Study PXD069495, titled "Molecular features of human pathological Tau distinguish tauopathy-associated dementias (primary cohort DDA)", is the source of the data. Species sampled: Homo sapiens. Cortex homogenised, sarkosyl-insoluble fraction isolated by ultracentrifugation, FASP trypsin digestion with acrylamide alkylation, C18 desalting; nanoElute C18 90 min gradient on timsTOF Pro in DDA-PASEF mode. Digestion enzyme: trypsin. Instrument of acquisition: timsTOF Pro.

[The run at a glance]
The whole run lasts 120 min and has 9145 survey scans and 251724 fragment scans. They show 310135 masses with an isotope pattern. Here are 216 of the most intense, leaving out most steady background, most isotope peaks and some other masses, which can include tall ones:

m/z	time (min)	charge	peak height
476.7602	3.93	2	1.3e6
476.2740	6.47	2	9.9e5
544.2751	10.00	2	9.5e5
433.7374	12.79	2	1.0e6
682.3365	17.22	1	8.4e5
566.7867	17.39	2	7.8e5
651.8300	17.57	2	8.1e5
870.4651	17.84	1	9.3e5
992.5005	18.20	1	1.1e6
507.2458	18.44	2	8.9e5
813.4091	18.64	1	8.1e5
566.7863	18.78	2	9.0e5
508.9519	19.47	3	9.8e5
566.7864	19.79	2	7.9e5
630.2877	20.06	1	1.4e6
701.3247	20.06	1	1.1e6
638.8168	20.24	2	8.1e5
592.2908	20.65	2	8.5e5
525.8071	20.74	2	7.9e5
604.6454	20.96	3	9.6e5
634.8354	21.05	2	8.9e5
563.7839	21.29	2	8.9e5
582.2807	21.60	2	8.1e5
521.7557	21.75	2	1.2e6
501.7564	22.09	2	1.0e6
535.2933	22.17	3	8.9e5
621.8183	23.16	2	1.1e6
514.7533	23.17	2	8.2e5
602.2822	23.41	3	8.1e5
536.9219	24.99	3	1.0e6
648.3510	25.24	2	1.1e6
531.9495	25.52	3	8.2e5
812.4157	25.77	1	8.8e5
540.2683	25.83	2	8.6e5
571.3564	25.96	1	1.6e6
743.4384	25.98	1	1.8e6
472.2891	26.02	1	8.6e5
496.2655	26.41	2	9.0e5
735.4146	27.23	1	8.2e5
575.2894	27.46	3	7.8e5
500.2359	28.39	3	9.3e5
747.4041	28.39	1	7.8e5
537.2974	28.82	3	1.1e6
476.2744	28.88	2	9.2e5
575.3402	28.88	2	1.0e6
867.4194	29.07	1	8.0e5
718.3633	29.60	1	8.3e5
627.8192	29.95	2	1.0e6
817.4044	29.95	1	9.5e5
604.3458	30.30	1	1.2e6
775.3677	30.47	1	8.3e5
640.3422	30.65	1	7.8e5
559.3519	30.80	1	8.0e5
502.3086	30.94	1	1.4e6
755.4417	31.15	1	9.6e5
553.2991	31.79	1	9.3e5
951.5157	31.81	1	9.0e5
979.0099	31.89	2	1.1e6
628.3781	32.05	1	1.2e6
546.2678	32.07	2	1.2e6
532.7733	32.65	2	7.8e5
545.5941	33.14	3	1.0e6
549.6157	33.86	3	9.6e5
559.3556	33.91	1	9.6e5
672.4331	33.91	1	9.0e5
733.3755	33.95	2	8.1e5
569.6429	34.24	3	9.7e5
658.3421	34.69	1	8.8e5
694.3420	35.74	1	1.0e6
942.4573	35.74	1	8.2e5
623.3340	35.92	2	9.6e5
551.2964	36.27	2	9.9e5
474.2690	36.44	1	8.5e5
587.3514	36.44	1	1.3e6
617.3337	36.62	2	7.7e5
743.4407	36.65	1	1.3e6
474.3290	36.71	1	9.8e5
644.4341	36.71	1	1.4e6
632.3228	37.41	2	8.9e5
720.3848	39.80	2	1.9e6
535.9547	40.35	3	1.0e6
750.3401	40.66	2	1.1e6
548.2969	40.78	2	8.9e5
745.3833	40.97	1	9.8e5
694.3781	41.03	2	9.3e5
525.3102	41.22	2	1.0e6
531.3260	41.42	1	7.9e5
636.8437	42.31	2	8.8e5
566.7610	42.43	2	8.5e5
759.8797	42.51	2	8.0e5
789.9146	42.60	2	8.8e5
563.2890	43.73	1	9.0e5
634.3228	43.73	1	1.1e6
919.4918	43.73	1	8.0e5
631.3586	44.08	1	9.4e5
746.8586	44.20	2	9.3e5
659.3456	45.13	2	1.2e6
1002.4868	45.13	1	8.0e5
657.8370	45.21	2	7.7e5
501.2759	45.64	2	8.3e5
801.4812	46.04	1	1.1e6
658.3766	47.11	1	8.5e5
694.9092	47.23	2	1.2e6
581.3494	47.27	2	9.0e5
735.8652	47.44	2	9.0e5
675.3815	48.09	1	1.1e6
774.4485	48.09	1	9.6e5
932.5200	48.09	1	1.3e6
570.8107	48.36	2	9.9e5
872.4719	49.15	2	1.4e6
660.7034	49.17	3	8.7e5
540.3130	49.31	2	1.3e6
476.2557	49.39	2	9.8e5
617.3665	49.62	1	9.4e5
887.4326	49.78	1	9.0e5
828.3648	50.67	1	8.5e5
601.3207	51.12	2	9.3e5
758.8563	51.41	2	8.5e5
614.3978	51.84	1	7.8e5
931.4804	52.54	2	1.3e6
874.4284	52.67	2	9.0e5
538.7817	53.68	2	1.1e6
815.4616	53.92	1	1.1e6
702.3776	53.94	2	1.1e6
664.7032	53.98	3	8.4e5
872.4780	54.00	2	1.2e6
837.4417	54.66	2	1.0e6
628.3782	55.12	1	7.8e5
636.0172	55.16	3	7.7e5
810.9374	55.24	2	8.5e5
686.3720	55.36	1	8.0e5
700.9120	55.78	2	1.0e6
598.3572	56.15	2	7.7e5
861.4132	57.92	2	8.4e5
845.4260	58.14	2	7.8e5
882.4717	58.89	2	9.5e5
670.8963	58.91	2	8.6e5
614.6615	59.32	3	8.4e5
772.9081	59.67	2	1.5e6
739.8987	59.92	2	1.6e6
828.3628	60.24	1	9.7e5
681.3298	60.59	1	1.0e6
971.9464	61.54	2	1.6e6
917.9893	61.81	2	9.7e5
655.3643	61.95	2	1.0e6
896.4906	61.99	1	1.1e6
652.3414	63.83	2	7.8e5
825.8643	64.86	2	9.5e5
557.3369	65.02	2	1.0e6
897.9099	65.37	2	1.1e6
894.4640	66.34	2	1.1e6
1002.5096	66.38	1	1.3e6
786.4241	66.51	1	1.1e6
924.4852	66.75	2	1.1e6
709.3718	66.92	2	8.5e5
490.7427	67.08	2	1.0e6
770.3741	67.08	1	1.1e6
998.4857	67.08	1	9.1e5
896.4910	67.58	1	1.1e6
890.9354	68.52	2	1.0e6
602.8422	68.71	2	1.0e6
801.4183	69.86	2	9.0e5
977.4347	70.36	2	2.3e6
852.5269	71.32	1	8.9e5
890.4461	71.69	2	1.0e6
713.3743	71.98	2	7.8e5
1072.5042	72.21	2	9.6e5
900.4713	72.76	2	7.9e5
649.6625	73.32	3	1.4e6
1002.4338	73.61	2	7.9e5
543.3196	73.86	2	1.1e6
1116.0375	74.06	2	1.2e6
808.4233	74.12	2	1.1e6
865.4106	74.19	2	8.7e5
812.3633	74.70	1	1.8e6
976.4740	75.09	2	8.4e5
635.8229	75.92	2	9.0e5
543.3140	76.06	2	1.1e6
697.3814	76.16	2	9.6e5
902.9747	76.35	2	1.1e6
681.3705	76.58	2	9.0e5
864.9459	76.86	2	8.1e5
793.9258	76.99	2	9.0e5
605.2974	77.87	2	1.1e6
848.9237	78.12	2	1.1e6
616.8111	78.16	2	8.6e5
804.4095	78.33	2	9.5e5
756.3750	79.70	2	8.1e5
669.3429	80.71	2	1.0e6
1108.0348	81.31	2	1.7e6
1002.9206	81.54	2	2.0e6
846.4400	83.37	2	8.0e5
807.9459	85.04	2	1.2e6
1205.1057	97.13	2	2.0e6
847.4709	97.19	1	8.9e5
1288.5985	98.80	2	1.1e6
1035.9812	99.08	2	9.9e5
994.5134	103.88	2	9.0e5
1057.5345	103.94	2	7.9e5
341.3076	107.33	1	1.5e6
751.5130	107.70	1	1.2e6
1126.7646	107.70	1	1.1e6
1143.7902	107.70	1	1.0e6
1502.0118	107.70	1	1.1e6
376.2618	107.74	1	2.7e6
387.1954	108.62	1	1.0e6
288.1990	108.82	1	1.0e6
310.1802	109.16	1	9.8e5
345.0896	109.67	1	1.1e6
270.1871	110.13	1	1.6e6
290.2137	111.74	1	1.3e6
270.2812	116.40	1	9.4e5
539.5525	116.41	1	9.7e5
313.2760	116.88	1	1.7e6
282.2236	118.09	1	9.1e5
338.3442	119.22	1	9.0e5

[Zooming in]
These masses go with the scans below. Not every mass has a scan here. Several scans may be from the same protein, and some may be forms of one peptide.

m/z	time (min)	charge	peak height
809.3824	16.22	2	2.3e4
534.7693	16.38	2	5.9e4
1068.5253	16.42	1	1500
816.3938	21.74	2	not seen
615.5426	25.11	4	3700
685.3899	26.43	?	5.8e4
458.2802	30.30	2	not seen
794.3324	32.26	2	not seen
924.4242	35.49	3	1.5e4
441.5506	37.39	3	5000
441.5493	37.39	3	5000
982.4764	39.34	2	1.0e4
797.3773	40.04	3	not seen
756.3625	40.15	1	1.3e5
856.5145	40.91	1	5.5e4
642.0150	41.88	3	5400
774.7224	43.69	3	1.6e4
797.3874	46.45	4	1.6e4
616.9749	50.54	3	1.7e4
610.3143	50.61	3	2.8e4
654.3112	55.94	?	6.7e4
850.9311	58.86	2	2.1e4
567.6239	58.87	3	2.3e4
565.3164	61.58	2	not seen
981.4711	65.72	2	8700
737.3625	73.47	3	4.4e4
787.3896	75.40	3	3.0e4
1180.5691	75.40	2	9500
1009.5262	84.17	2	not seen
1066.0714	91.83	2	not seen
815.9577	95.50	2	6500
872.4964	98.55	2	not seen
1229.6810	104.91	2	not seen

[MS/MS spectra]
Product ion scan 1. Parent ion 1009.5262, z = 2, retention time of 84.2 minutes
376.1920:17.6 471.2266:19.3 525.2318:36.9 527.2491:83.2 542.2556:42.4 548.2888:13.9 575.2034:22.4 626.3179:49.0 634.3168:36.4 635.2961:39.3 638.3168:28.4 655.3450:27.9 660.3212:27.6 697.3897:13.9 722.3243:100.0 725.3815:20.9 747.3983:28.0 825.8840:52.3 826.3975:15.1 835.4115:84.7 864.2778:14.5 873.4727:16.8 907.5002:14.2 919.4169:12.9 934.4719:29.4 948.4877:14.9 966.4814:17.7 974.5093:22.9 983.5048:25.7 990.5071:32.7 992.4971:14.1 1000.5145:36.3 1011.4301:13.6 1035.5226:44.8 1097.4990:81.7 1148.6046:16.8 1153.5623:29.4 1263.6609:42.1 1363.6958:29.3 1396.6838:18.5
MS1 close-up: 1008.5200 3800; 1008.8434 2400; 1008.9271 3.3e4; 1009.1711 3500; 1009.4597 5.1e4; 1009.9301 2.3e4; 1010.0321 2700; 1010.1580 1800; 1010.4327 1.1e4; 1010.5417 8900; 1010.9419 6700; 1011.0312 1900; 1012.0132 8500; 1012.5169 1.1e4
Labelled peaks: 376.1920 y3; 471.2266 b4; 525.2318 b5-17; 542.2556 b5; 635.2961 y5; 638.3168 b6-17; 655.3450 b6; 722.3243 y6; 835.4115 y7; 934.4719 y8; 966.4814 b9-17; 983.5048 b9; 1000.5145 precursor-18^2; 1035.5226 y9; 1148.6046 y10; 1363.6958 y12
Possible peptides:
* QNLDALTNLTVLSMQSNR, 99%
Source protein: Protein phosphatase 1 regulatory subunit 7 (PPP1R7, Q15435)

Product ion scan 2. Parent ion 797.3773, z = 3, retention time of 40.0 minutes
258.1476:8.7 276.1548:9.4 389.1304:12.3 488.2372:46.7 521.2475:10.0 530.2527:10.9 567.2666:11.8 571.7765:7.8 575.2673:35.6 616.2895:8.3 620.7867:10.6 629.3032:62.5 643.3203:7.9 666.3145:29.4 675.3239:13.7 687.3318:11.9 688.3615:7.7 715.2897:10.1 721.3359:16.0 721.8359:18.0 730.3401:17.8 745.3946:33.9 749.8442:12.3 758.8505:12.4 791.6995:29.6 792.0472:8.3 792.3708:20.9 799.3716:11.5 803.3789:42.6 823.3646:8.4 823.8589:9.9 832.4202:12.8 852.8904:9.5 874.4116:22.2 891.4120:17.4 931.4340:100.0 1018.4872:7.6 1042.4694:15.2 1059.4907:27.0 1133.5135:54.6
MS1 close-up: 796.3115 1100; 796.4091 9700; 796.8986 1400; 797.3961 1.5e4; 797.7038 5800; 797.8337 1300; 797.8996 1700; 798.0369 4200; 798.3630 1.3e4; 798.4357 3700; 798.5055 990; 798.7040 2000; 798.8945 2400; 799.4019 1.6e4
Labelled peaks: 258.1476 y2-18; 276.1548 y2; 389.1304 int(SGED); 488.2372 y4; 521.2475 y10-18^2; 530.2527 y10^2; 567.2666 b10^2; 571.7765 y11-18^2; 575.2673 y5; 620.7867 y12-17^2; 629.3032 y12^2; 666.3145 b12^2; 688.3615 y6; 721.3359 b13-18^2; 721.8359 b13-17^2; 730.3401 b13^2; 745.3946 b6; 749.8442 b14-18^2; 758.8505 b14^2; 791.6995 precursor-17^3; 803.3789 y7; 823.3646 y16^2; 823.8589 y16^2 iso1; 832.4202 b7; 874.4116 y8; 931.4340 y9; 1018.4872 b9; 1042.4694 y10-17; 1059.4907 y10; 1133.5135 b10
Possible peptides:
* LKETC[Propionamide]VSGEDPTQGADLSPDEK, 99%
Source protein: A-kinase anchor protein 12 (AKAP12, Q02952)

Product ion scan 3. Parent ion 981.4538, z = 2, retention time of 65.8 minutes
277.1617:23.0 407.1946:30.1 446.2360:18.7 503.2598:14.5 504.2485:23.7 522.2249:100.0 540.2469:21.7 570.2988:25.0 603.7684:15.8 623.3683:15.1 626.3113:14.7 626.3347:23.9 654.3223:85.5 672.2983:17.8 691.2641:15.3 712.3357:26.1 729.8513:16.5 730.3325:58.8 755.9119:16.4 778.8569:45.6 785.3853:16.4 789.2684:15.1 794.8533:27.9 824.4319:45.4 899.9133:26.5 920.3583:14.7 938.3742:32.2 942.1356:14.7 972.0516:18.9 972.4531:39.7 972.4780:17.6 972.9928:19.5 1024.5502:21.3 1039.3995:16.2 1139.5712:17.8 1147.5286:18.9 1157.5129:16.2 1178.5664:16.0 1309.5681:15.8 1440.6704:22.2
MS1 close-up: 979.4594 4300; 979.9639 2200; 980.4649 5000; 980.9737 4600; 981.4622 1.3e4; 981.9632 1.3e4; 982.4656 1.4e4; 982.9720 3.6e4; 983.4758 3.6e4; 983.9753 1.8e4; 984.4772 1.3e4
Labelled peaks: nothing assigned
Possible peptides: unidentified

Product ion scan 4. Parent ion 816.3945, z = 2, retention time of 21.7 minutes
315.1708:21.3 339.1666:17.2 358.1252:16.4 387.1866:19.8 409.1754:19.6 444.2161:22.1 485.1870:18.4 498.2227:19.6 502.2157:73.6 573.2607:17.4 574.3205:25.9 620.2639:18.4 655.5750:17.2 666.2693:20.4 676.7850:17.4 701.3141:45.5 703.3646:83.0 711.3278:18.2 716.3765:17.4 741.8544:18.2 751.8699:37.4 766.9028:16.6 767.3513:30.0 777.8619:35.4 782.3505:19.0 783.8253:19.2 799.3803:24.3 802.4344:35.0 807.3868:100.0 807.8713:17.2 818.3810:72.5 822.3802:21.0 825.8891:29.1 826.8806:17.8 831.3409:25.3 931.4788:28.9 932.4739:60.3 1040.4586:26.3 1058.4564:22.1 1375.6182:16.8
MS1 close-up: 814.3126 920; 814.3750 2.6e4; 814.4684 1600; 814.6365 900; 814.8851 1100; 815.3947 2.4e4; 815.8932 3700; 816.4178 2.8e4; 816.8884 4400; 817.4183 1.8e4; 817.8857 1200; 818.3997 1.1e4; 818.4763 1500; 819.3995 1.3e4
Labelled peaks: 315.1708 y3-18; 387.1866 b3; 444.2161 y4-17; 485.1870 b4-17; 502.2157 b4; 573.2607 b5; 574.3205 y5; 701.3141 b6; 703.3646 y6; 751.8699 y13^2; 802.4344 y7; 807.3868 precursor-18^2; 807.8713 precursor-17^2; 931.4788 y8; 1040.4586 b9-18; 1058.4564 b9
Possible peptides:
* EKEDAQEVELQEGK, 99%
Source protein: A-kinase anchor protein 12 (AKAP12, Q02952)

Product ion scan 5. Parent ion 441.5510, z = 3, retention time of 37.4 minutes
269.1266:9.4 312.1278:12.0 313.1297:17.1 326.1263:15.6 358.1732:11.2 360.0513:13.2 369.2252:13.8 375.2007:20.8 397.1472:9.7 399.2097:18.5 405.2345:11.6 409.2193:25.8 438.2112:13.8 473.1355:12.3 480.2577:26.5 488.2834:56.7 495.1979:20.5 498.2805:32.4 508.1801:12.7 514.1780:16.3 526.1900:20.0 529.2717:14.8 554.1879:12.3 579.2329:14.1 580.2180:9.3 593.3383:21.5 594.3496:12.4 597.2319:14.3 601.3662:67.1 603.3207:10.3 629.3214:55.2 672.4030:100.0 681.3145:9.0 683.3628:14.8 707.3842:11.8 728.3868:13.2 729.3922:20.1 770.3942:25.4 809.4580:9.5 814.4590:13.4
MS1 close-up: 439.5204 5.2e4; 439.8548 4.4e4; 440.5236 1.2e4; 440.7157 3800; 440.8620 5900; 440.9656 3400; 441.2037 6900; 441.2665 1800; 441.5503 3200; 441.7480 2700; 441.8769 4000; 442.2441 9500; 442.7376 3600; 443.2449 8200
Labelled peaks: 358.1732 y3-17; 375.2007 y3; 405.2345 y7^2; 488.2834 y4; 514.1780 b5; 601.3662 y5; 672.4030 y6; 809.4580 y7
Possible peptides:
* PEDDGHALLAER, 90%
Source protein: A-kinase anchor protein 12 (AKAP12, Q02952)

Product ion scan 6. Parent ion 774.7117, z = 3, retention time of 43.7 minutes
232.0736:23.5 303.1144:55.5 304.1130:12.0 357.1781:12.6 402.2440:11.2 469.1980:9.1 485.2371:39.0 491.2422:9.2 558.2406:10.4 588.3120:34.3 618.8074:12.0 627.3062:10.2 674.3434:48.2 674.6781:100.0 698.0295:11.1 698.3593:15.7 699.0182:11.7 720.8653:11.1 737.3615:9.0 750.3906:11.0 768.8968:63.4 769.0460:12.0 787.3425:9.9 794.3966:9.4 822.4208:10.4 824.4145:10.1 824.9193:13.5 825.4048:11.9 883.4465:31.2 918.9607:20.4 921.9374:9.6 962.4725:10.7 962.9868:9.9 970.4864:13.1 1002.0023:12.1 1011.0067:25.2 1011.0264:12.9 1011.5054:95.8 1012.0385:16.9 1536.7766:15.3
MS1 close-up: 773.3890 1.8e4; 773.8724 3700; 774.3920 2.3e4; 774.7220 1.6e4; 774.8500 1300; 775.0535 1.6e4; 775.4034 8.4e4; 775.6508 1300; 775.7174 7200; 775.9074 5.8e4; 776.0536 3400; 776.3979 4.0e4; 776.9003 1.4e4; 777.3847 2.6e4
Labelled peaks: 485.2371 b9^2; 491.2422 y4; 737.3615 b13^2; 769.0460 precursor-17^3; 822.4208 b8; 921.9374 y16^2; 970.4864 y17^2
Possible peptides:
* ERPPAPSSFVFQ[Deamidated]EETKEQSK, 20%
* ERPPAPSSFVFQEETKEQSK picked at isotope +1, 10%
The extra dalton could be deamidation or an isotope peak.
Source protein: A-kinase anchor protein 12 (AKAP12, Q02952), if the peptide is right

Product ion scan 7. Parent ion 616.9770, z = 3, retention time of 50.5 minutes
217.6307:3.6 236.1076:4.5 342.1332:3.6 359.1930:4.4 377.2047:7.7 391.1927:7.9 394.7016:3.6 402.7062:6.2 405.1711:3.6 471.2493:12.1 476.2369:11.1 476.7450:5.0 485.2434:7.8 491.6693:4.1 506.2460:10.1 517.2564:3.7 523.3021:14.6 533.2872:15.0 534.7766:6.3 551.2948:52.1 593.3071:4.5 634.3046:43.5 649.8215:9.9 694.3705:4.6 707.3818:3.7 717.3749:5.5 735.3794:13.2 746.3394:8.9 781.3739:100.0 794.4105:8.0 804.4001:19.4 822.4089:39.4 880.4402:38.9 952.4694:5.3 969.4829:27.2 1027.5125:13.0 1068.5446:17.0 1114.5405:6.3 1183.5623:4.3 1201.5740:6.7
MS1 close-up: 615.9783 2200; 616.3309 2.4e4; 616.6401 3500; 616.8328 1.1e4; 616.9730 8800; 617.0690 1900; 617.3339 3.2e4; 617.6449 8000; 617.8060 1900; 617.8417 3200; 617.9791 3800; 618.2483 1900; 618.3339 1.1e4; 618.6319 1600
Labelled peaks: 359.1930 y3-18; 377.2047 y3; 391.1927 y6^2; 402.7062 b8-18^2; 476.2369 b9-18^2; 485.2434 b9^2; 506.2460 y4; 523.3021 a5; 533.2872 b5-18; 534.7766 b10^2; 551.2948 b5; 634.3046 y5; 649.8215 y11^2; 707.3818 a7; 717.3749 b7-18; 735.3794 b7; 781.3739 y6; 794.4105 a8; 804.4001 b8-18; 822.4089 b8; 880.4402 y7; 969.4829 b9; 1027.5125 y8; 1068.5446 b10; 1114.5405 y9; 1183.5623 y10-18; 1201.5740 y10
Possible peptides:
* ERPPAPSSFVFQEETK, 99%
Source protein: A-kinase anchor protein 12 (AKAP12, Q02952)

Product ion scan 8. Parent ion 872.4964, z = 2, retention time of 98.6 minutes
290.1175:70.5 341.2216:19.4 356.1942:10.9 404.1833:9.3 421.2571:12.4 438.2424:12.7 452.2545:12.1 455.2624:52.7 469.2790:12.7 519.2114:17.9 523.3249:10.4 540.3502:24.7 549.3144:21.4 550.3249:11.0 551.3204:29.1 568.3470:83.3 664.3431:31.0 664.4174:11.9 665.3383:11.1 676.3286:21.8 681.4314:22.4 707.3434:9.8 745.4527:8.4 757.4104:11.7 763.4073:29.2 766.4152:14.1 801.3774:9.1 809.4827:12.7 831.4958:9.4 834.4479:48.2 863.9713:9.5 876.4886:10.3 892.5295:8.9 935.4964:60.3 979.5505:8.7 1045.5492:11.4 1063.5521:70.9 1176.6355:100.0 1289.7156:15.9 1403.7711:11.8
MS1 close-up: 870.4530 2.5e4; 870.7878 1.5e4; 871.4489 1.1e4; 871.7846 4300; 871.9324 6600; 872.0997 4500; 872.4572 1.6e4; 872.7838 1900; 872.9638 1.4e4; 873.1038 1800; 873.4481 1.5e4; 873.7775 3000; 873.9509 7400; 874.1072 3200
Labelled peaks: 341.2216 b3; 356.1942 int(QNI); 421.2571 y3; 455.2624 b4; 469.2790 int(QNII); 540.3502 a5; 549.3144 y4; 551.3204 b5-17; 568.3470 b5; 664.3431 y5; 681.4314 b6; 757.4104 y13-18^2; 763.4073 y6; 766.4152 y13^2; 809.4827 b7; 834.4479 y7; 863.9713 precursor-17^2; 892.5295 b8-18; 935.4964 y8; 1045.5492 y9-18; 1063.5521 y9; 1176.6355 y10; 1289.7156 y11; 1403.7711 y12
Possible peptides:
* LVQNIIQTAVDQFVR, 99%
Source protein: A-kinase anchor protein 12 (AKAP12, Q02952)

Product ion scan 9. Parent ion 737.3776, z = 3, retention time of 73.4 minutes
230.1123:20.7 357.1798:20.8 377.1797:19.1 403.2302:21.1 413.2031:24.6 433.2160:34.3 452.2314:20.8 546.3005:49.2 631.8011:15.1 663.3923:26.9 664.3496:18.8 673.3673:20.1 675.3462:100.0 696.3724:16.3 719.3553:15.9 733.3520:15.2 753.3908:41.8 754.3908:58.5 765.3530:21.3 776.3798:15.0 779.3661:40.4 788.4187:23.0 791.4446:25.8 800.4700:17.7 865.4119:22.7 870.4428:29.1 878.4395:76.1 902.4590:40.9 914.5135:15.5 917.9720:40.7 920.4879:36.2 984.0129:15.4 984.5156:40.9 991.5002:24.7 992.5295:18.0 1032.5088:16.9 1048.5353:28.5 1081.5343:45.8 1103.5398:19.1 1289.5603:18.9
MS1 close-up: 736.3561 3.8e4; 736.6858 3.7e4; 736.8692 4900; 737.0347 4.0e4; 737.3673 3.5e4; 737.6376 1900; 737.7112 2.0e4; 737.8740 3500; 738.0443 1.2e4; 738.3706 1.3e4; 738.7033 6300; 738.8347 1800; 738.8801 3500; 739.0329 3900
Labelled peaks: 357.1798 b3; 433.2160 y4; 452.2314 b8-18^2; 546.3005 y5; 675.3462 y6; 788.4187 y7; 870.4428 y15^2; 917.9720 y16-18^2; 984.0129 y17^2; 984.5156 y17^2 iso1; 1032.5088 b9-17; 1048.5353 y18^2
Possible peptides:
* IENLSNLHQLQMLELGSNR picked at isotope +1, 70%
Source protein: Protein phosphatase 1 regulatory subunit 7 (PPP1R7, Q15435), if the peptide is right

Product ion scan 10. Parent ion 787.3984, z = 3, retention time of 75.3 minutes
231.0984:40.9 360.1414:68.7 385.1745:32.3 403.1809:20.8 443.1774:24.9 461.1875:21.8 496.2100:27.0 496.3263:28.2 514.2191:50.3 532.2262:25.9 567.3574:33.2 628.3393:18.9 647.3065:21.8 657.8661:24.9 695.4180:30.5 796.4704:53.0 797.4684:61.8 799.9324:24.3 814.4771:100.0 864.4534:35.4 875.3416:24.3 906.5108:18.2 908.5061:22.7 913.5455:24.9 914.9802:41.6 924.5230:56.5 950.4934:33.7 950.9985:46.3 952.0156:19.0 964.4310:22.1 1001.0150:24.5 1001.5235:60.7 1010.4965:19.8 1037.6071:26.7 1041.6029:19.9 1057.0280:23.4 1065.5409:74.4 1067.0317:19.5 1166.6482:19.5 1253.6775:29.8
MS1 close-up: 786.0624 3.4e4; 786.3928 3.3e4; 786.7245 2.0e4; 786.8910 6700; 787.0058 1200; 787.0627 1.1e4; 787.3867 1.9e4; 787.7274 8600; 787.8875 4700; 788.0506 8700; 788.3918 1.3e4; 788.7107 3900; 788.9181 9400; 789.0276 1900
Labelled peaks: 231.0984 b2; 360.1414 b3; 403.1809 int(ETAT); 443.1774 b4-18; 461.1875 b4; 496.3263 y4; 514.2191 b5-18; 532.2262 b5; 567.3574 y5; 695.4180 y6; 796.4704 y7; 799.9324 y14^2; 864.4534 y15^2; 875.3416 b8-18; 906.5108 y8-18; 914.9802 y16^2; 924.5230 y8; 950.4934 y17^2; 950.9985 y17^2 iso1; 1001.0150 y18^2; 1037.6071 y9; 1057.0280 y19-17^2; 1065.5409 y19^2; 1166.6482 y10; 1253.6775 y11
Possible peptides:
* TEETATEMLTSELQTQAHVIK, 99%
Source protein: A-kinase anchor protein 12 (AKAP12, Q02952)

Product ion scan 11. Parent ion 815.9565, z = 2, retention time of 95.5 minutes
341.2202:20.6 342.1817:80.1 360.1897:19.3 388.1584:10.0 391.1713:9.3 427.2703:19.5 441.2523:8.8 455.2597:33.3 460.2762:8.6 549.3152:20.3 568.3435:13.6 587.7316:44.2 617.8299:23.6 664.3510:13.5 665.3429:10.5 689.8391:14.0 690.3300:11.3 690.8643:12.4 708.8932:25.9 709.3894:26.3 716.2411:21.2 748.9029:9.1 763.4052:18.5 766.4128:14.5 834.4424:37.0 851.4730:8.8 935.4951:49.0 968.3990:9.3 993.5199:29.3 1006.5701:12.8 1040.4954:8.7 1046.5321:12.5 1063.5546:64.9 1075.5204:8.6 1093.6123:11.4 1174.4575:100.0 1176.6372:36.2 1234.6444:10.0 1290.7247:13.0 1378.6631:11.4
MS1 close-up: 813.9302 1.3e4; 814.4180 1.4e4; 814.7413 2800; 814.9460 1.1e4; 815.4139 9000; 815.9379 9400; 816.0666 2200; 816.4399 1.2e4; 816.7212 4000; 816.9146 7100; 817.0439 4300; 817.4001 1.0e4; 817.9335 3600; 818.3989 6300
Against scan 8, this peptide measures about 113.08 Da lighter. Shared peaks include that scan's y4, y5, y6, y7, y8, y9, y10 and y13^2. Shifted by that mass: that scan's b4 to 342.1817 (b3 here), b5 to 455.2597 (b4 here), b6 to 568.3435 (b5 here).
Labelled peaks: 341.2202 int(NII); 342.1817 b3; 455.2597 b4; 549.3152 y4; 568.3435 b5; 664.3510 y5; 763.4052 y6; 766.4128 y13^2; 834.4424 y7; 851.4730 b8-17; 935.4951 y8; 1046.5321 y9-17; 1063.5546 y9; 1176.6372 y10
Possible peptides:
* VQNIIQTAVDQFVR, 99%
Source protein: A-kinase anchor protein 12 (AKAP12, Q02952)

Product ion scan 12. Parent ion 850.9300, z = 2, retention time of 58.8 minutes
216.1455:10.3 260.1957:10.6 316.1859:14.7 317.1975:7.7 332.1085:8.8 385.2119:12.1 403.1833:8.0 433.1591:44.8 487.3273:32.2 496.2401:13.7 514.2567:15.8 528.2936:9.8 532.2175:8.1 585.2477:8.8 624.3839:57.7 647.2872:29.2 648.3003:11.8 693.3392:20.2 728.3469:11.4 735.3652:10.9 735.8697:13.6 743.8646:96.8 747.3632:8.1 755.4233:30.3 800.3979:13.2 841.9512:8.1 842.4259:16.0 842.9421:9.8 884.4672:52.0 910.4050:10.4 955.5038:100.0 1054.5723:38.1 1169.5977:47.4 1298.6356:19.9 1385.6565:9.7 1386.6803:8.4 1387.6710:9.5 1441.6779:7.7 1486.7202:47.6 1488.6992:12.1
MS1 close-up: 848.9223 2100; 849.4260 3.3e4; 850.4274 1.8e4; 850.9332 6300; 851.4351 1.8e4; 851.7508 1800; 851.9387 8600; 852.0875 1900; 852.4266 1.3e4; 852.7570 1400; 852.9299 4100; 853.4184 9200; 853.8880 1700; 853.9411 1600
Labelled peaks: 260.1957 y2; 316.1859 b3; 332.1085 int(SED); 385.2119 b4-18; 433.1591 int(TSED); 487.3273 y4; 514.2567 b5-18; 624.3839 y5; 647.2872 b6; 693.3392 y12^2; 728.3469 b7-18; 743.8646 y13^2; 755.4233 y6; 800.3979 y14^2; 842.4259 precursor-17^2; 884.4672 y7; 955.5038 y8; 1054.5723 y9; 1169.5977 y10; 1298.6356 y11; 1385.6565 y12; 1441.6779 b13; 1486.7202 y13
Possible peptides:
* TITSEDVAEMHNILK, 99%
Source protein: Phosphatidylinositol 5-phosphate 4-kinase type-2 alpha (PIP4K2A, P48426)

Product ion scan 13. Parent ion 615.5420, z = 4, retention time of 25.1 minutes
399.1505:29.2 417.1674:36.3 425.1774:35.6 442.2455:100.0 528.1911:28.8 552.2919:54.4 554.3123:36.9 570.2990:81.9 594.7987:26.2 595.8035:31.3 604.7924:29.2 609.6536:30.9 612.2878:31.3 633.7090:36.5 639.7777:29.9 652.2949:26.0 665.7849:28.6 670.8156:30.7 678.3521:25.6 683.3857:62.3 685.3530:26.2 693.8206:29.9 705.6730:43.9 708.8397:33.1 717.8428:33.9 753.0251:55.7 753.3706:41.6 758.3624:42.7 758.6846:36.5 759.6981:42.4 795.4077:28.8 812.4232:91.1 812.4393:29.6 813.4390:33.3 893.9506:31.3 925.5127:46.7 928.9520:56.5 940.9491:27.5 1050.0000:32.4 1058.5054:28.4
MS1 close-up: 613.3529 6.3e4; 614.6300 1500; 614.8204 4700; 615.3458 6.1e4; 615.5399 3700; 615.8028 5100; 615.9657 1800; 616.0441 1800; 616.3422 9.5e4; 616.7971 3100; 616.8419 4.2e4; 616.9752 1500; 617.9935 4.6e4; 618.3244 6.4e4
Labelled peaks: 442.2455 y4; 552.2919 y5-18; 570.2990 y5; 604.7924 y11-18^2; 665.7849 b12-18^2; 683.3857 y6; 705.6730 y18^3; 758.3624 y20^3; 795.4077 y7-17; 812.4232 y7; 925.5127 y8; 928.9520 y16^2
Possible peptides:
* GEGTEEAEC[Propionamide]KKDDALELQSHAK, 90%
Source protein: A-kinase anchor protein 12 (AKAP12, Q02952)

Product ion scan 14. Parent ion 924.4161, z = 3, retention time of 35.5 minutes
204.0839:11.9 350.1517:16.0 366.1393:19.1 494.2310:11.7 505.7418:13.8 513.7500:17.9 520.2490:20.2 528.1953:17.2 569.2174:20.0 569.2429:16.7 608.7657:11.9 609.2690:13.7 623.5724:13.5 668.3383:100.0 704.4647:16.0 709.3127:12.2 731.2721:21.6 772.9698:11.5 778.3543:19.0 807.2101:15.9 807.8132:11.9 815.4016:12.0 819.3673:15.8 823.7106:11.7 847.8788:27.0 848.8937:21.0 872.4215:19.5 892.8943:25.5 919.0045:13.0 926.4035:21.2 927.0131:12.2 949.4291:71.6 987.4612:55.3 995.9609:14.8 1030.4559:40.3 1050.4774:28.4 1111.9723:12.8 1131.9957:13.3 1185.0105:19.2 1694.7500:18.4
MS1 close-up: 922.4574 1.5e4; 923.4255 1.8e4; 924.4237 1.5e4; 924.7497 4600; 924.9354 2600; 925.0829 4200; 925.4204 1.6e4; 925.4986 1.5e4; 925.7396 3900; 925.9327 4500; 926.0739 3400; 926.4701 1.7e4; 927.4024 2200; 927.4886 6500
Labelled peaks: 494.2310 y9^2; 520.2490 y4; 608.7657 b11^2; 609.2690 b11^2 iso1; 778.3543 y15^2; 892.8943 b17^2; 987.4612 y9
Possible peptides:
* SSEKNEDFAAHPGEDAVPTGPDC[Propionamide]QAK, 60%
Source protein: A-kinase anchor protein 12 (AKAP12, Q02952), if the peptide is right

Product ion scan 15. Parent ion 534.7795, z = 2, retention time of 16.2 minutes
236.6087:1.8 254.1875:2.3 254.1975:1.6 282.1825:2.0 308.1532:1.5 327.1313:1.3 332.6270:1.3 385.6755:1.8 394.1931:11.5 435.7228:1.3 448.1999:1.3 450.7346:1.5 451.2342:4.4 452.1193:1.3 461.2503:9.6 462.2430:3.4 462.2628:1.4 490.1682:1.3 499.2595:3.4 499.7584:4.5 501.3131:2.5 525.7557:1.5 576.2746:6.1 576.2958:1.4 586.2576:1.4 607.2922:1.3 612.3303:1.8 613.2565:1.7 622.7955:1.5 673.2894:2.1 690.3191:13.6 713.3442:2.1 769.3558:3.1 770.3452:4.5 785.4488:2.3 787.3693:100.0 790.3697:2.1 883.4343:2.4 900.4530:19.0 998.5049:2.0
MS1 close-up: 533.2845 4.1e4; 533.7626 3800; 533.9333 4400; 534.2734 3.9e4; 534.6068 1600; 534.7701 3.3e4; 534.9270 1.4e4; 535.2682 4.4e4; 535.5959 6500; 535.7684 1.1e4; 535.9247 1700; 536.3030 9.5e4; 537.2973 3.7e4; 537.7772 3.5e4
Labelled peaks: 254.1875 a3; 282.1825 b3; 327.1313 int(PND); 385.6755 y7-17^2; 394.1931 y7^2; 450.7346 y8^2; 461.2503 y4; 499.2595 y9^2; 576.2746 y5; 613.2565 int(PNDSQA); 673.2894 y6-17; 690.3191 y6; 769.3558 y7-18; 770.3452 y7-17; 787.3693 y7; 883.4343 y8-17; 900.4530 y8
Possible peptides:
* APLPNDSQAR, 99%
Source protein: Phosphatidylinositol 5-phosphate 4-kinase type-2 alpha (PIP4K2A, P48426)

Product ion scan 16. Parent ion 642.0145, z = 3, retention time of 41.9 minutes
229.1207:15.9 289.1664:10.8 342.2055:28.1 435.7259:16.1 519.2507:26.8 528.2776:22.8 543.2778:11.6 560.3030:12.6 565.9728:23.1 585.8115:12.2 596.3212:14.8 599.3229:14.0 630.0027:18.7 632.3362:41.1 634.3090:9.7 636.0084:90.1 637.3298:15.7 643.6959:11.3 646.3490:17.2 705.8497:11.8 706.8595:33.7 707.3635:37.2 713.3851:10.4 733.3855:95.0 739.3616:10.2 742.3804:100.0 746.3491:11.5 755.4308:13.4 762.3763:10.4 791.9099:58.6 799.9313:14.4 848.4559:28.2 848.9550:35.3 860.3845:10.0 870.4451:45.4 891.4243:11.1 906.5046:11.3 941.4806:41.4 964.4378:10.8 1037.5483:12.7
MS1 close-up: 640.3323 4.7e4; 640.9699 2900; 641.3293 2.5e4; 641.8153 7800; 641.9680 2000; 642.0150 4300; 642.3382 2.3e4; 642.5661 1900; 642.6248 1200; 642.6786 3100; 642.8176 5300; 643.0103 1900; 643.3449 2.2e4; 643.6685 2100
Labelled peaks: 229.1207 b2; 342.2055 b3; 435.7259 y7^2; 519.2507 y4; 528.2776 y14^3; 565.9728 y15^3; 596.3212 b11^2; 632.3362 y5; 636.0084 precursor-18^3; 706.8595 y12^2; 707.3635 y12^2 iso1; 733.3855 y6; 742.3804 y13^2; 755.4308 b7; 791.9099 y14^2; 848.4559 y15^2; 848.9550 y15^2 iso1; 870.4451 y7; 941.4806 y8; 1037.5483 b10-17
Possible peptides:
* EVIVAKDEVAHTLTENR, 99%
Source protein: RAC-alpha serine/threonine-protein kinase (AKT1, P31749)

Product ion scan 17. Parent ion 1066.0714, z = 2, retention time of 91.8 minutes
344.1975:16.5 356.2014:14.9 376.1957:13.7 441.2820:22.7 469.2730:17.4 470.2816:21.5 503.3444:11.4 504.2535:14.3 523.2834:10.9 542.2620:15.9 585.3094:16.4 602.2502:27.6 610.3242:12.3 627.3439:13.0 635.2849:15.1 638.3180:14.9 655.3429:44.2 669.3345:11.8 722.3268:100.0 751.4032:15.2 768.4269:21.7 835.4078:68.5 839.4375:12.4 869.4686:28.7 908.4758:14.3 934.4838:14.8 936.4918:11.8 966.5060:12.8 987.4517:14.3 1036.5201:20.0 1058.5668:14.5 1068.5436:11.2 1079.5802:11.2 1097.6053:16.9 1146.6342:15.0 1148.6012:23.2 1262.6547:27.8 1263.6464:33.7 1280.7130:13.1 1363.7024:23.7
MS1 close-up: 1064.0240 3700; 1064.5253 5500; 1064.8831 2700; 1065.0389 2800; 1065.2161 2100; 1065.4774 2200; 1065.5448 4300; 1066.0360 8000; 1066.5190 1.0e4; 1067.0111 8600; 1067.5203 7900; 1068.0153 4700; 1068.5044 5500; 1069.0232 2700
Relative to scan 1, this peptide measures about 113.09 Da heavier. Shared peaks include that scan's y3, y5, y6, y7, y8, y10 and y12. Moved by the same mass: that scan's b5 to 655.3429 (b6 here), b6 to 768.4269 (b7 here).
Labelled peaks: 376.1957 y3; 441.2820 a4; 469.2730 b4; 504.2535 y4; 627.3439 a6; 635.2849 y5; 638.3180 b6-17; 655.3429 b6; 722.3268 y6; 751.4032 b7-17; 768.4269 b7; 835.4078 y7; 869.4686 b8; 934.4838 y8; 936.4918 y17-18^2; 966.5060 b9-17; 1079.5802 b10-17; 1148.6012 y10; 1262.6547 y11; 1363.7024 y12
Possible peptides:
* LQNLDALTNLTVLSMQSNR, 99%
Source protein: Protein phosphatase 1 regulatory subunit 7 (PPP1R7, Q15435)

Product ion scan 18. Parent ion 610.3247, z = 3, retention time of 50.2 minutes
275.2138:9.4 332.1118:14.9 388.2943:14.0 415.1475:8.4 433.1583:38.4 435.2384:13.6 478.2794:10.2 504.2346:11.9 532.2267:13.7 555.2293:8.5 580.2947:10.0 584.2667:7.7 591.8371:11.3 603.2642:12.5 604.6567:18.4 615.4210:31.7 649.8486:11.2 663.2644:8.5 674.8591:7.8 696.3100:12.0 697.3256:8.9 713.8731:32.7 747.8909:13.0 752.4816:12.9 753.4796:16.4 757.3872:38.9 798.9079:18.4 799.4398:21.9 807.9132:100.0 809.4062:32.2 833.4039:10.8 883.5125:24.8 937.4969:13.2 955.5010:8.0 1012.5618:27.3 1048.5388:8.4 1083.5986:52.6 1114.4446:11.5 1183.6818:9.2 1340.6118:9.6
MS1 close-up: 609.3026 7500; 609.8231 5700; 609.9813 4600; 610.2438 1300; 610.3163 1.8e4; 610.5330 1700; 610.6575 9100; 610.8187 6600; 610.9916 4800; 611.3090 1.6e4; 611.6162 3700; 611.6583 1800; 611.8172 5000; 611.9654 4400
Relative to scan 12, this peptide measures about 128.11 Da heavier. Shifted by that mass: scan 12's y2 to 388.2943 (y3 here), y4 to 615.4210 (y5 here), y5 to 752.4816 (y6 here), y6 to 883.5125 (y7 here), y7 to 1012.5618 (y8 here).
Labelled peaks: 332.1118 int(SED); 388.2943 y3; 433.1583 int(TSED); 478.2794 int(HNIL); 591.8371 y10^2; 615.4210 y5; 713.8731 y12^2; 752.4816 y6; 757.3872 y13^2; 798.9079 y14-18^2; 807.9132 y14^2; 833.4039 b15-17^2; 883.5125 y7; 1012.5618 y8; 1083.5986 y9
Possible peptides:
* TITSEDVAEMHNILKK, 99%
Source protein: Phosphatidylinositol 5-phosphate 4-kinase type-2 alpha (PIP4K2A, P48426)

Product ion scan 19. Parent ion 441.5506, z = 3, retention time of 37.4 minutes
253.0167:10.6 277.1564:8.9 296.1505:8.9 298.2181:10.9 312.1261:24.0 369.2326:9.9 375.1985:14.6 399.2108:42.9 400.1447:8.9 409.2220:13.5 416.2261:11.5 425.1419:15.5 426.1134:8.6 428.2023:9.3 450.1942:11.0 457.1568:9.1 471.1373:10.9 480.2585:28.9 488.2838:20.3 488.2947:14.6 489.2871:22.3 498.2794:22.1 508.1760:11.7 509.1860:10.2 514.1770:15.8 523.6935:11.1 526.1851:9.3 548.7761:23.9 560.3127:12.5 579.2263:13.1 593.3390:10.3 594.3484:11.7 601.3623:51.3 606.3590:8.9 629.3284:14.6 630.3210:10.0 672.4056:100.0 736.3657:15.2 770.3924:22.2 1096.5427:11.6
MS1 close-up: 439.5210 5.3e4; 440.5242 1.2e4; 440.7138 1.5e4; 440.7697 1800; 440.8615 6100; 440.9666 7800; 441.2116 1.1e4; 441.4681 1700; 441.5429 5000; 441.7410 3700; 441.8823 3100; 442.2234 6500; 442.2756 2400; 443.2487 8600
Same precursor as scan 5 and at about the same time. The peaks in common include that scan's b5, y3, y4, y5 and y6.
Labelled peaks: 375.1985 y3; 425.1419 int(DDGH); 457.1568 b4; 488.2838 y4; 514.1770 b5; 548.7761 y10^2; 601.3623 y5; 672.4056 y6; 1096.5427 y10
Possible peptides:
* PEDDGHALLAER, 99%
Source protein: A-kinase anchor protein 12 (AKAP12, Q02952)

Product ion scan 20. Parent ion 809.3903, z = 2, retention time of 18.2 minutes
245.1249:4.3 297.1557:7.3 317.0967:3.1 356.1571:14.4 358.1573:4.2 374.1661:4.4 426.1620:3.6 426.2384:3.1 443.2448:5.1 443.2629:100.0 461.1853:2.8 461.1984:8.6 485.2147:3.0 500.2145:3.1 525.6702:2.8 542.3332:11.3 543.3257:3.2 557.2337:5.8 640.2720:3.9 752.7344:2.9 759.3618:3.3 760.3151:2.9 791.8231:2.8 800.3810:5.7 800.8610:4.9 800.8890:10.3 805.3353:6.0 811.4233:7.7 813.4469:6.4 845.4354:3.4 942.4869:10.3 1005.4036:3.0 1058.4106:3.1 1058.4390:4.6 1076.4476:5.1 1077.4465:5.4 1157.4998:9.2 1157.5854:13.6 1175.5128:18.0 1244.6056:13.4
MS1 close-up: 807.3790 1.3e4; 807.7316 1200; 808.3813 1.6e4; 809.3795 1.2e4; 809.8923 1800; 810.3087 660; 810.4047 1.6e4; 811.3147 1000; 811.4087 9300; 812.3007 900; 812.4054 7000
Labelled peaks: 297.1557 int(PAQ); 356.1571 b4-18; 374.1661 b4; 426.2384 y4-17; 443.2629 y4; 461.1984 b5; 500.2145 b6-18; 542.3332 y5; 557.2337 b7-18; 800.3810 precursor-18^2; 800.8890 precursor-17^2; 805.3353 b9; 813.4469 y8; 942.4869 y9; 1005.4036 b11; 1058.4390 b12-18; 1076.4476 b12; 1077.4465 b12 iso1; 1157.4998 b13-18; 1157.5854 y12; 1175.5128 b13; 1244.6056 y13
Possible peptides:
* SGTQSGGTEAEAVPAQK, 90%
Source protein: A-kinase anchor protein 12 (AKAP12, Q02952)

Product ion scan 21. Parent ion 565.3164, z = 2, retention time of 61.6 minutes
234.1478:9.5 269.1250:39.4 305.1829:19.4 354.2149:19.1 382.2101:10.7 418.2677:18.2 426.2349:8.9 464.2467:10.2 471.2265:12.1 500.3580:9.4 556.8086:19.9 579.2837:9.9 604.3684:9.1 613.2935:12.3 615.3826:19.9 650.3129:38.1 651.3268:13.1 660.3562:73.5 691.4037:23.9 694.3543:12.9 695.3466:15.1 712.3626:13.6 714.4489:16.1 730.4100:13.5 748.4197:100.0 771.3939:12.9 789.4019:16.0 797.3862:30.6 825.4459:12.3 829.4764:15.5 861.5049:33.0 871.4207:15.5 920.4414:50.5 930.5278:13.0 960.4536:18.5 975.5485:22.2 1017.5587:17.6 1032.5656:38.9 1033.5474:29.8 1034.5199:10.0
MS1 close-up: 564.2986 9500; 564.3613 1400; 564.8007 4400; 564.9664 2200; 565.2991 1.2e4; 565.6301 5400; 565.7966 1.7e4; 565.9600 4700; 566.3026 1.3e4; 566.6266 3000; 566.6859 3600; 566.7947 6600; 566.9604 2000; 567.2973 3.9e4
Labelled peaks: 234.1478 y2; 269.1250 b3; 305.1829 y3; 354.2149 a4; 382.2101 b4; 418.2677 y4; 556.8086 precursor-17^2; 604.3684 y6; 613.2935 b7; 691.4037 y7; 694.3543 b8-18; 695.3466 b8-17; 712.3626 b8; 730.4100 y8-18; 748.4197 y8; 825.4459 b9; 861.5049 y9; 975.5485 y10; 1032.5656 y11
Possible peptides:
* PGNLGSSVLASK, 99%
Source protein: Phosphatidylinositol 5-phosphate 4-kinase type-2 alpha (PIP4K2A, P48426)

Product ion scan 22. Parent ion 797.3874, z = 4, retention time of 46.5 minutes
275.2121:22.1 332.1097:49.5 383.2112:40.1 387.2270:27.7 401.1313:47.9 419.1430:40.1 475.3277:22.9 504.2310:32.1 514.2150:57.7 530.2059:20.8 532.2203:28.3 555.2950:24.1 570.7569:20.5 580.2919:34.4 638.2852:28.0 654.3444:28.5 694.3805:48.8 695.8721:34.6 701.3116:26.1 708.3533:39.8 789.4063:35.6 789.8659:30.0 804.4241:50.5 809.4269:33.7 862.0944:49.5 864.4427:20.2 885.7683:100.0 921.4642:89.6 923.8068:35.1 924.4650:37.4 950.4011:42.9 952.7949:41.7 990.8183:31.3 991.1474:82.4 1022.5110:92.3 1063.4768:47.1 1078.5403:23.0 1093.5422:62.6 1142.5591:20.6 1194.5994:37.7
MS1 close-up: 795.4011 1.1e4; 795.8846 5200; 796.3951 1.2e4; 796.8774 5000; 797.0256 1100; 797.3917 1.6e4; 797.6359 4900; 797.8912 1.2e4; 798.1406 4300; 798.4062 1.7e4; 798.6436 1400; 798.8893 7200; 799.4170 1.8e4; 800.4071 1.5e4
Labelled peaks: 275.2121 y2; 332.1097 b3; 401.1313 b4-18; 419.1430 b4; 475.3277 y4; 504.2310 a5; 514.2150 b5-18; 532.2203 b5; 694.3805 y12^2; 809.4269 y14^2; 862.0944 y24^3; 885.7683 y25^3; 990.8183 y28^3; 991.1474 y28^3 iso1; 1142.5591 y20^2
Possible peptides:
* SEDSIAGSGVEHSTPDTEPGKEESWVSIKK, 90%
Source protein: A-kinase anchor protein 12 (AKAP12, Q02952)

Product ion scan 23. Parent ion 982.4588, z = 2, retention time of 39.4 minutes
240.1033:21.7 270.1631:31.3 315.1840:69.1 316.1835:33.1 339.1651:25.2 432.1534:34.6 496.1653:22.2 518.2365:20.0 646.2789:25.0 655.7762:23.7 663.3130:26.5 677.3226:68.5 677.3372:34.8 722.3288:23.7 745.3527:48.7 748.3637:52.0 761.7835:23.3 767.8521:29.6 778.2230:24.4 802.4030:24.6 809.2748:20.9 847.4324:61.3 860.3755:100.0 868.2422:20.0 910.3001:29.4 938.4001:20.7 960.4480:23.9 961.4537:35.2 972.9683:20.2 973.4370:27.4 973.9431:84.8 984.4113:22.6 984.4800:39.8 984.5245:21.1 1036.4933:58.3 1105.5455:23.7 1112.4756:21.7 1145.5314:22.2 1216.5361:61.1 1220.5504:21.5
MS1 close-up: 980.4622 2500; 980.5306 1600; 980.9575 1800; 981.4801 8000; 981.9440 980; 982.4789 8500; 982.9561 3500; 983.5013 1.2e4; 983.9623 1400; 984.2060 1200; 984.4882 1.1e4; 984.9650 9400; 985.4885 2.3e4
Labelled peaks: 315.1840 b2; 432.1534 int(C[Propionamide]QE); 646.2789 b5; 677.3226 y5; 745.3527 b6; 748.3637 y6; 847.4324 y7; 860.3755 b7; 973.4370 precursor-18^2; 973.9431 precursor-17^2; 1216.5361 b10
Possible peptides:
* WKSDEVDEQVAC[Propionamide]QEVK, 90%
Source protein: A-kinase anchor protein 12 (AKAP12, Q02952)

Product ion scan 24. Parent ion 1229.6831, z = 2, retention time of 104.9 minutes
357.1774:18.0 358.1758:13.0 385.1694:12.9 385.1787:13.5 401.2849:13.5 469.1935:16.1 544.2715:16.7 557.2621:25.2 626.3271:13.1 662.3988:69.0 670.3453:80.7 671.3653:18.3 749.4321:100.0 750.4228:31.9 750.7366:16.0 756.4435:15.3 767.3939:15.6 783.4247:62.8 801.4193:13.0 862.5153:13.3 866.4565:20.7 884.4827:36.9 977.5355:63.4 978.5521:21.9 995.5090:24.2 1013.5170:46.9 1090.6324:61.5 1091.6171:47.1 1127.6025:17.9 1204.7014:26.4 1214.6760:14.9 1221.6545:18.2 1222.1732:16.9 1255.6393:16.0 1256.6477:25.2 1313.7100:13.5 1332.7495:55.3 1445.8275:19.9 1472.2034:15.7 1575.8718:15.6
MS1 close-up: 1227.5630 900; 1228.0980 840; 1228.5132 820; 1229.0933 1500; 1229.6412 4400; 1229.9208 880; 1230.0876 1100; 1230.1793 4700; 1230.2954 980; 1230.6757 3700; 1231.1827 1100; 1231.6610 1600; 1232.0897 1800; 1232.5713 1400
Labelled peaks: 357.1774 b3; 401.2849 y3; 662.3988 y5; 670.3453 b6; 749.4321 y6; 783.4247 b7; 862.5153 y7; 866.4565 b8-18; 884.4827 b8; 977.5355 y8; 995.5090 b9-18; 1013.5170 b9; 1090.6324 y9; 1255.6393 b11; 1332.7495 y11; 1445.8275 y12
Possible peptides:
* IENLEALTELEILDISFNLLR, 99%
Source protein: Protein phosphatase 1 regulatory subunit 7 (PPP1R7, Q15435)

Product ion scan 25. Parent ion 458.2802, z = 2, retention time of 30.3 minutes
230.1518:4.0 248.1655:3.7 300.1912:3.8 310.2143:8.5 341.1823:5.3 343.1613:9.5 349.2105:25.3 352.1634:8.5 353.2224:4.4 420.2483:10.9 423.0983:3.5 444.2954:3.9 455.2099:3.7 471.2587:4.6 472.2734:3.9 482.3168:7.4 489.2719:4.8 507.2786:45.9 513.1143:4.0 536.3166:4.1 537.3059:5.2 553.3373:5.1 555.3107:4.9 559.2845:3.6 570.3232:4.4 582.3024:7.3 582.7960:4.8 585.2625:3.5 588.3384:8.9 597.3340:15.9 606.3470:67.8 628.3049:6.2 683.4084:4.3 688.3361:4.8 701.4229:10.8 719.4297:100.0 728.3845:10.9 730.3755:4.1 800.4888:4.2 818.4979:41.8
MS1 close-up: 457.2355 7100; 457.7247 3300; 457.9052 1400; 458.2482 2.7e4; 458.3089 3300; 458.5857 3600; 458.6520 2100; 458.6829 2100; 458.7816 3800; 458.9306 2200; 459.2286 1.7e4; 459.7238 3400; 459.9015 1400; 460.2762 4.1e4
Labelled peaks: 230.1518 y2-18; 300.1912 int(IVS); 310.2143 b3; 349.2105 y3; 420.2483 y4; 489.2719 y5-18; 507.2786 y5; 588.3384 y6-18; 606.3470 y6; 701.4229 y7-18; 719.4297 y7; 800.4888 y8-18; 818.4979 y8
Possible peptides:
* PVIVSATTK, 99%
Source protein: A-kinase anchor protein 12 (AKAP12, Q02952)

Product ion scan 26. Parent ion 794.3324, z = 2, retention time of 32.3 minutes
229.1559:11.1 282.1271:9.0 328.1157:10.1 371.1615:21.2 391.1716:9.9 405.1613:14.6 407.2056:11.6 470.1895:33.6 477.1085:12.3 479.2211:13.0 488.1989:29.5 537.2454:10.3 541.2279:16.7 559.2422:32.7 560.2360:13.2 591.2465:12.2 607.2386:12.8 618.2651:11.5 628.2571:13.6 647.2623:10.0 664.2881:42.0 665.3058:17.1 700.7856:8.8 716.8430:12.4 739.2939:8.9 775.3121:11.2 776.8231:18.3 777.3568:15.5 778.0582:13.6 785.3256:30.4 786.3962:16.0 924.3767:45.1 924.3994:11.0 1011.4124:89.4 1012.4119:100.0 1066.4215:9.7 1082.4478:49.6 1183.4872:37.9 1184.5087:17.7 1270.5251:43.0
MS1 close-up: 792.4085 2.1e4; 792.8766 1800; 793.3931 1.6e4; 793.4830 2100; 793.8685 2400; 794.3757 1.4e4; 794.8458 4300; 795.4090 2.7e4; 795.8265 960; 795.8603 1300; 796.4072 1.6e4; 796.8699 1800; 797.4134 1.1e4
Labelled peaks: 405.1613 b4; 488.1989 b5-18; 559.2422 b6-18; 647.2623 y5-17; 775.3121 b8-18; 785.3256 precursor-18^2; 1011.4124 y8; 1012.4119 y8 iso1; 1082.4478 y9; 1183.4872 y10; 1270.5251 y11
Possible peptides:
* STESTASEMQEEMK, 90%
Source protein: A-kinase anchor protein 12 (AKAP12, Q02952)

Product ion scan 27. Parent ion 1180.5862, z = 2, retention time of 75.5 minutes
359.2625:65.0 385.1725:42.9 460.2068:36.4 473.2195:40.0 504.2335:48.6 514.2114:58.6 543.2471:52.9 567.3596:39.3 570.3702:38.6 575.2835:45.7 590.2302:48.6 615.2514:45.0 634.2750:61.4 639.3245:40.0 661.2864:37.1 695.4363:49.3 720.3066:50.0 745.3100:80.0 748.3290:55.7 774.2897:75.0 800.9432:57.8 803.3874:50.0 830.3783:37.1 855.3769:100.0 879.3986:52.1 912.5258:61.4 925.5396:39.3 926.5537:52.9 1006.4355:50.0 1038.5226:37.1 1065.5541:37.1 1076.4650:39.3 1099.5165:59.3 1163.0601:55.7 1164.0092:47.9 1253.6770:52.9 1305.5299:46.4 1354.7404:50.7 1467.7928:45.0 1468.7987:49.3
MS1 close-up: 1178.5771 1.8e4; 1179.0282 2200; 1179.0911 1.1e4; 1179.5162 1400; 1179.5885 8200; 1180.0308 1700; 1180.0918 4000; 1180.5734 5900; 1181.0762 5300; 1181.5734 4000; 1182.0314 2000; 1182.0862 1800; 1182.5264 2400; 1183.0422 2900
Same neutral mass as scan 10, in a different charge state and at about the same time. Recurring here: scan 10's y5, y11 and y19^2.
Labelled peaks: 359.2625 y3; 514.2114 b5-18; 567.3596 y5; 615.2514 b6-18; 1006.4355 b9; 1065.5541 y19^2; 1253.6770 y11; 1305.5299 b12-18; 1354.7404 y12; 1467.7928 y13; 1468.7987 y13 iso1
Possible peptides:
* TEETATEMLTSELQTQAHVIK, 90%
Source protein: A-kinase anchor protein 12 (AKAP12, Q02952)

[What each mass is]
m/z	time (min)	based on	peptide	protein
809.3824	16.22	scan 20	SGTQSGGTEAEAVPAQK	AKAP12
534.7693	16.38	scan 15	APLPNDSQAR	PIP4K2A
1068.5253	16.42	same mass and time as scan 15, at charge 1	APLPNDSQAR	PIP4K2A
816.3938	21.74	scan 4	EKEDAQEVELQEGK	AKAP12
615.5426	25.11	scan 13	GEGTEEAEC[Propionamide]KKDDALELQSHAK	AKAP12
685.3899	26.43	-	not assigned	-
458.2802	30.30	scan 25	PVIVSATTK	AKAP12
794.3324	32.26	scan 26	STESTASEMQEEMK	AKAP12
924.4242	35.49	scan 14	SSEKNEDFAAHPGEDAVPTGPDC[Propionamide]QAK (uncertain)	AKAP12, if the peptide is right
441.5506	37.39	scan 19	PEDDGHALLAER	AKAP12
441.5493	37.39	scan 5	PEDDGHALLAER	AKAP12
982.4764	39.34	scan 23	WKSDEVDEQVAC[Propionamide]QEVK	AKAP12
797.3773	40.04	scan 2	LKETC[Propionamide]VSGEDPTQGADLSPDEK	AKAP12
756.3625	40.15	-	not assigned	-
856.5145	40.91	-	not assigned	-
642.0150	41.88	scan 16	EVIVAKDEVAHTLTENR	AKT1
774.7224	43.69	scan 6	ERPPAPSSFVFQ[Deamidated]EETKEQSK (only a guess)	AKAP12, if the peptide is right
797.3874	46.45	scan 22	SEDSIAGSGVEHSTPDTEPGKEESWVSIKK	AKAP12
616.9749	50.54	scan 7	ERPPAPSSFVFQEETK	AKAP12
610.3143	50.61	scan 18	TITSEDVAEMHNILKK	PIP4K2A
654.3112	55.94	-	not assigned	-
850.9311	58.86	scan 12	TITSEDVAEMHNILK	PIP4K2A
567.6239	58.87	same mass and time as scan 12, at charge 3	TITSEDVAEMHNILK	PIP4K2A
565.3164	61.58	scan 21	PGNLGSSVLASK	PIP4K2A
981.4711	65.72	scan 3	not assigned	-
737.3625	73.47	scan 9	IENLSNLHQLQMLELGSNR picked at isotope +1 (uncertain)	PPP1R7, if the peptide is right
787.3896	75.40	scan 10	TEETATEMLTSELQTQAHVIK	AKAP12
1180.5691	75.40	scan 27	TEETATEMLTSELQTQAHVIK	AKAP12
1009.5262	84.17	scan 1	QNLDALTNLTVLSMQSNR	PPP1R7
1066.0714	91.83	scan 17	LQNLDALTNLTVLSMQSNR	PPP1R7
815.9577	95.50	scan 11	VQNIIQTAVDQFVR	AKAP12
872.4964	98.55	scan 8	LVQNIIQTAVDQFVR	AKAP12
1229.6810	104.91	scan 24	IENLEALTELEILDISFNLLR	PPP1R7

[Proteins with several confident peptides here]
- Scans 1, 17 and 24: 3 peptides of Protein phosphatase 1 regulatory subunit 7 (PPP1R7, Q15435). These scans cover residues 135-155 and 223-241 of its 360 residues. Scan 9 may belong here too.
- Scans 2, 4, 5, 7, 8, 10, 11, 13, 19, 20, 22, 23, 25, 26 and 27: 13 peptides of A-kinase anchor protein 12 (AKAP12, Q02952). These scans cover residues 466-487, 645-658, 780-809, 1202-1234, 1306-1327, 1485-1493, 1510-1525, 1549-1584, 1676-1687 and 1737-1750 of its 1782 residues. Scans 6 and 14 may belong here too.
- Scans 12, 15, 18 and 21: 4 peptides of Phosphatidylinositol 5-phosphate 4-kinase type-2 alpha (PIP4K2A, P48426). These scans cover residues 4-15, 120-129 and 146-161 of its 406 residues.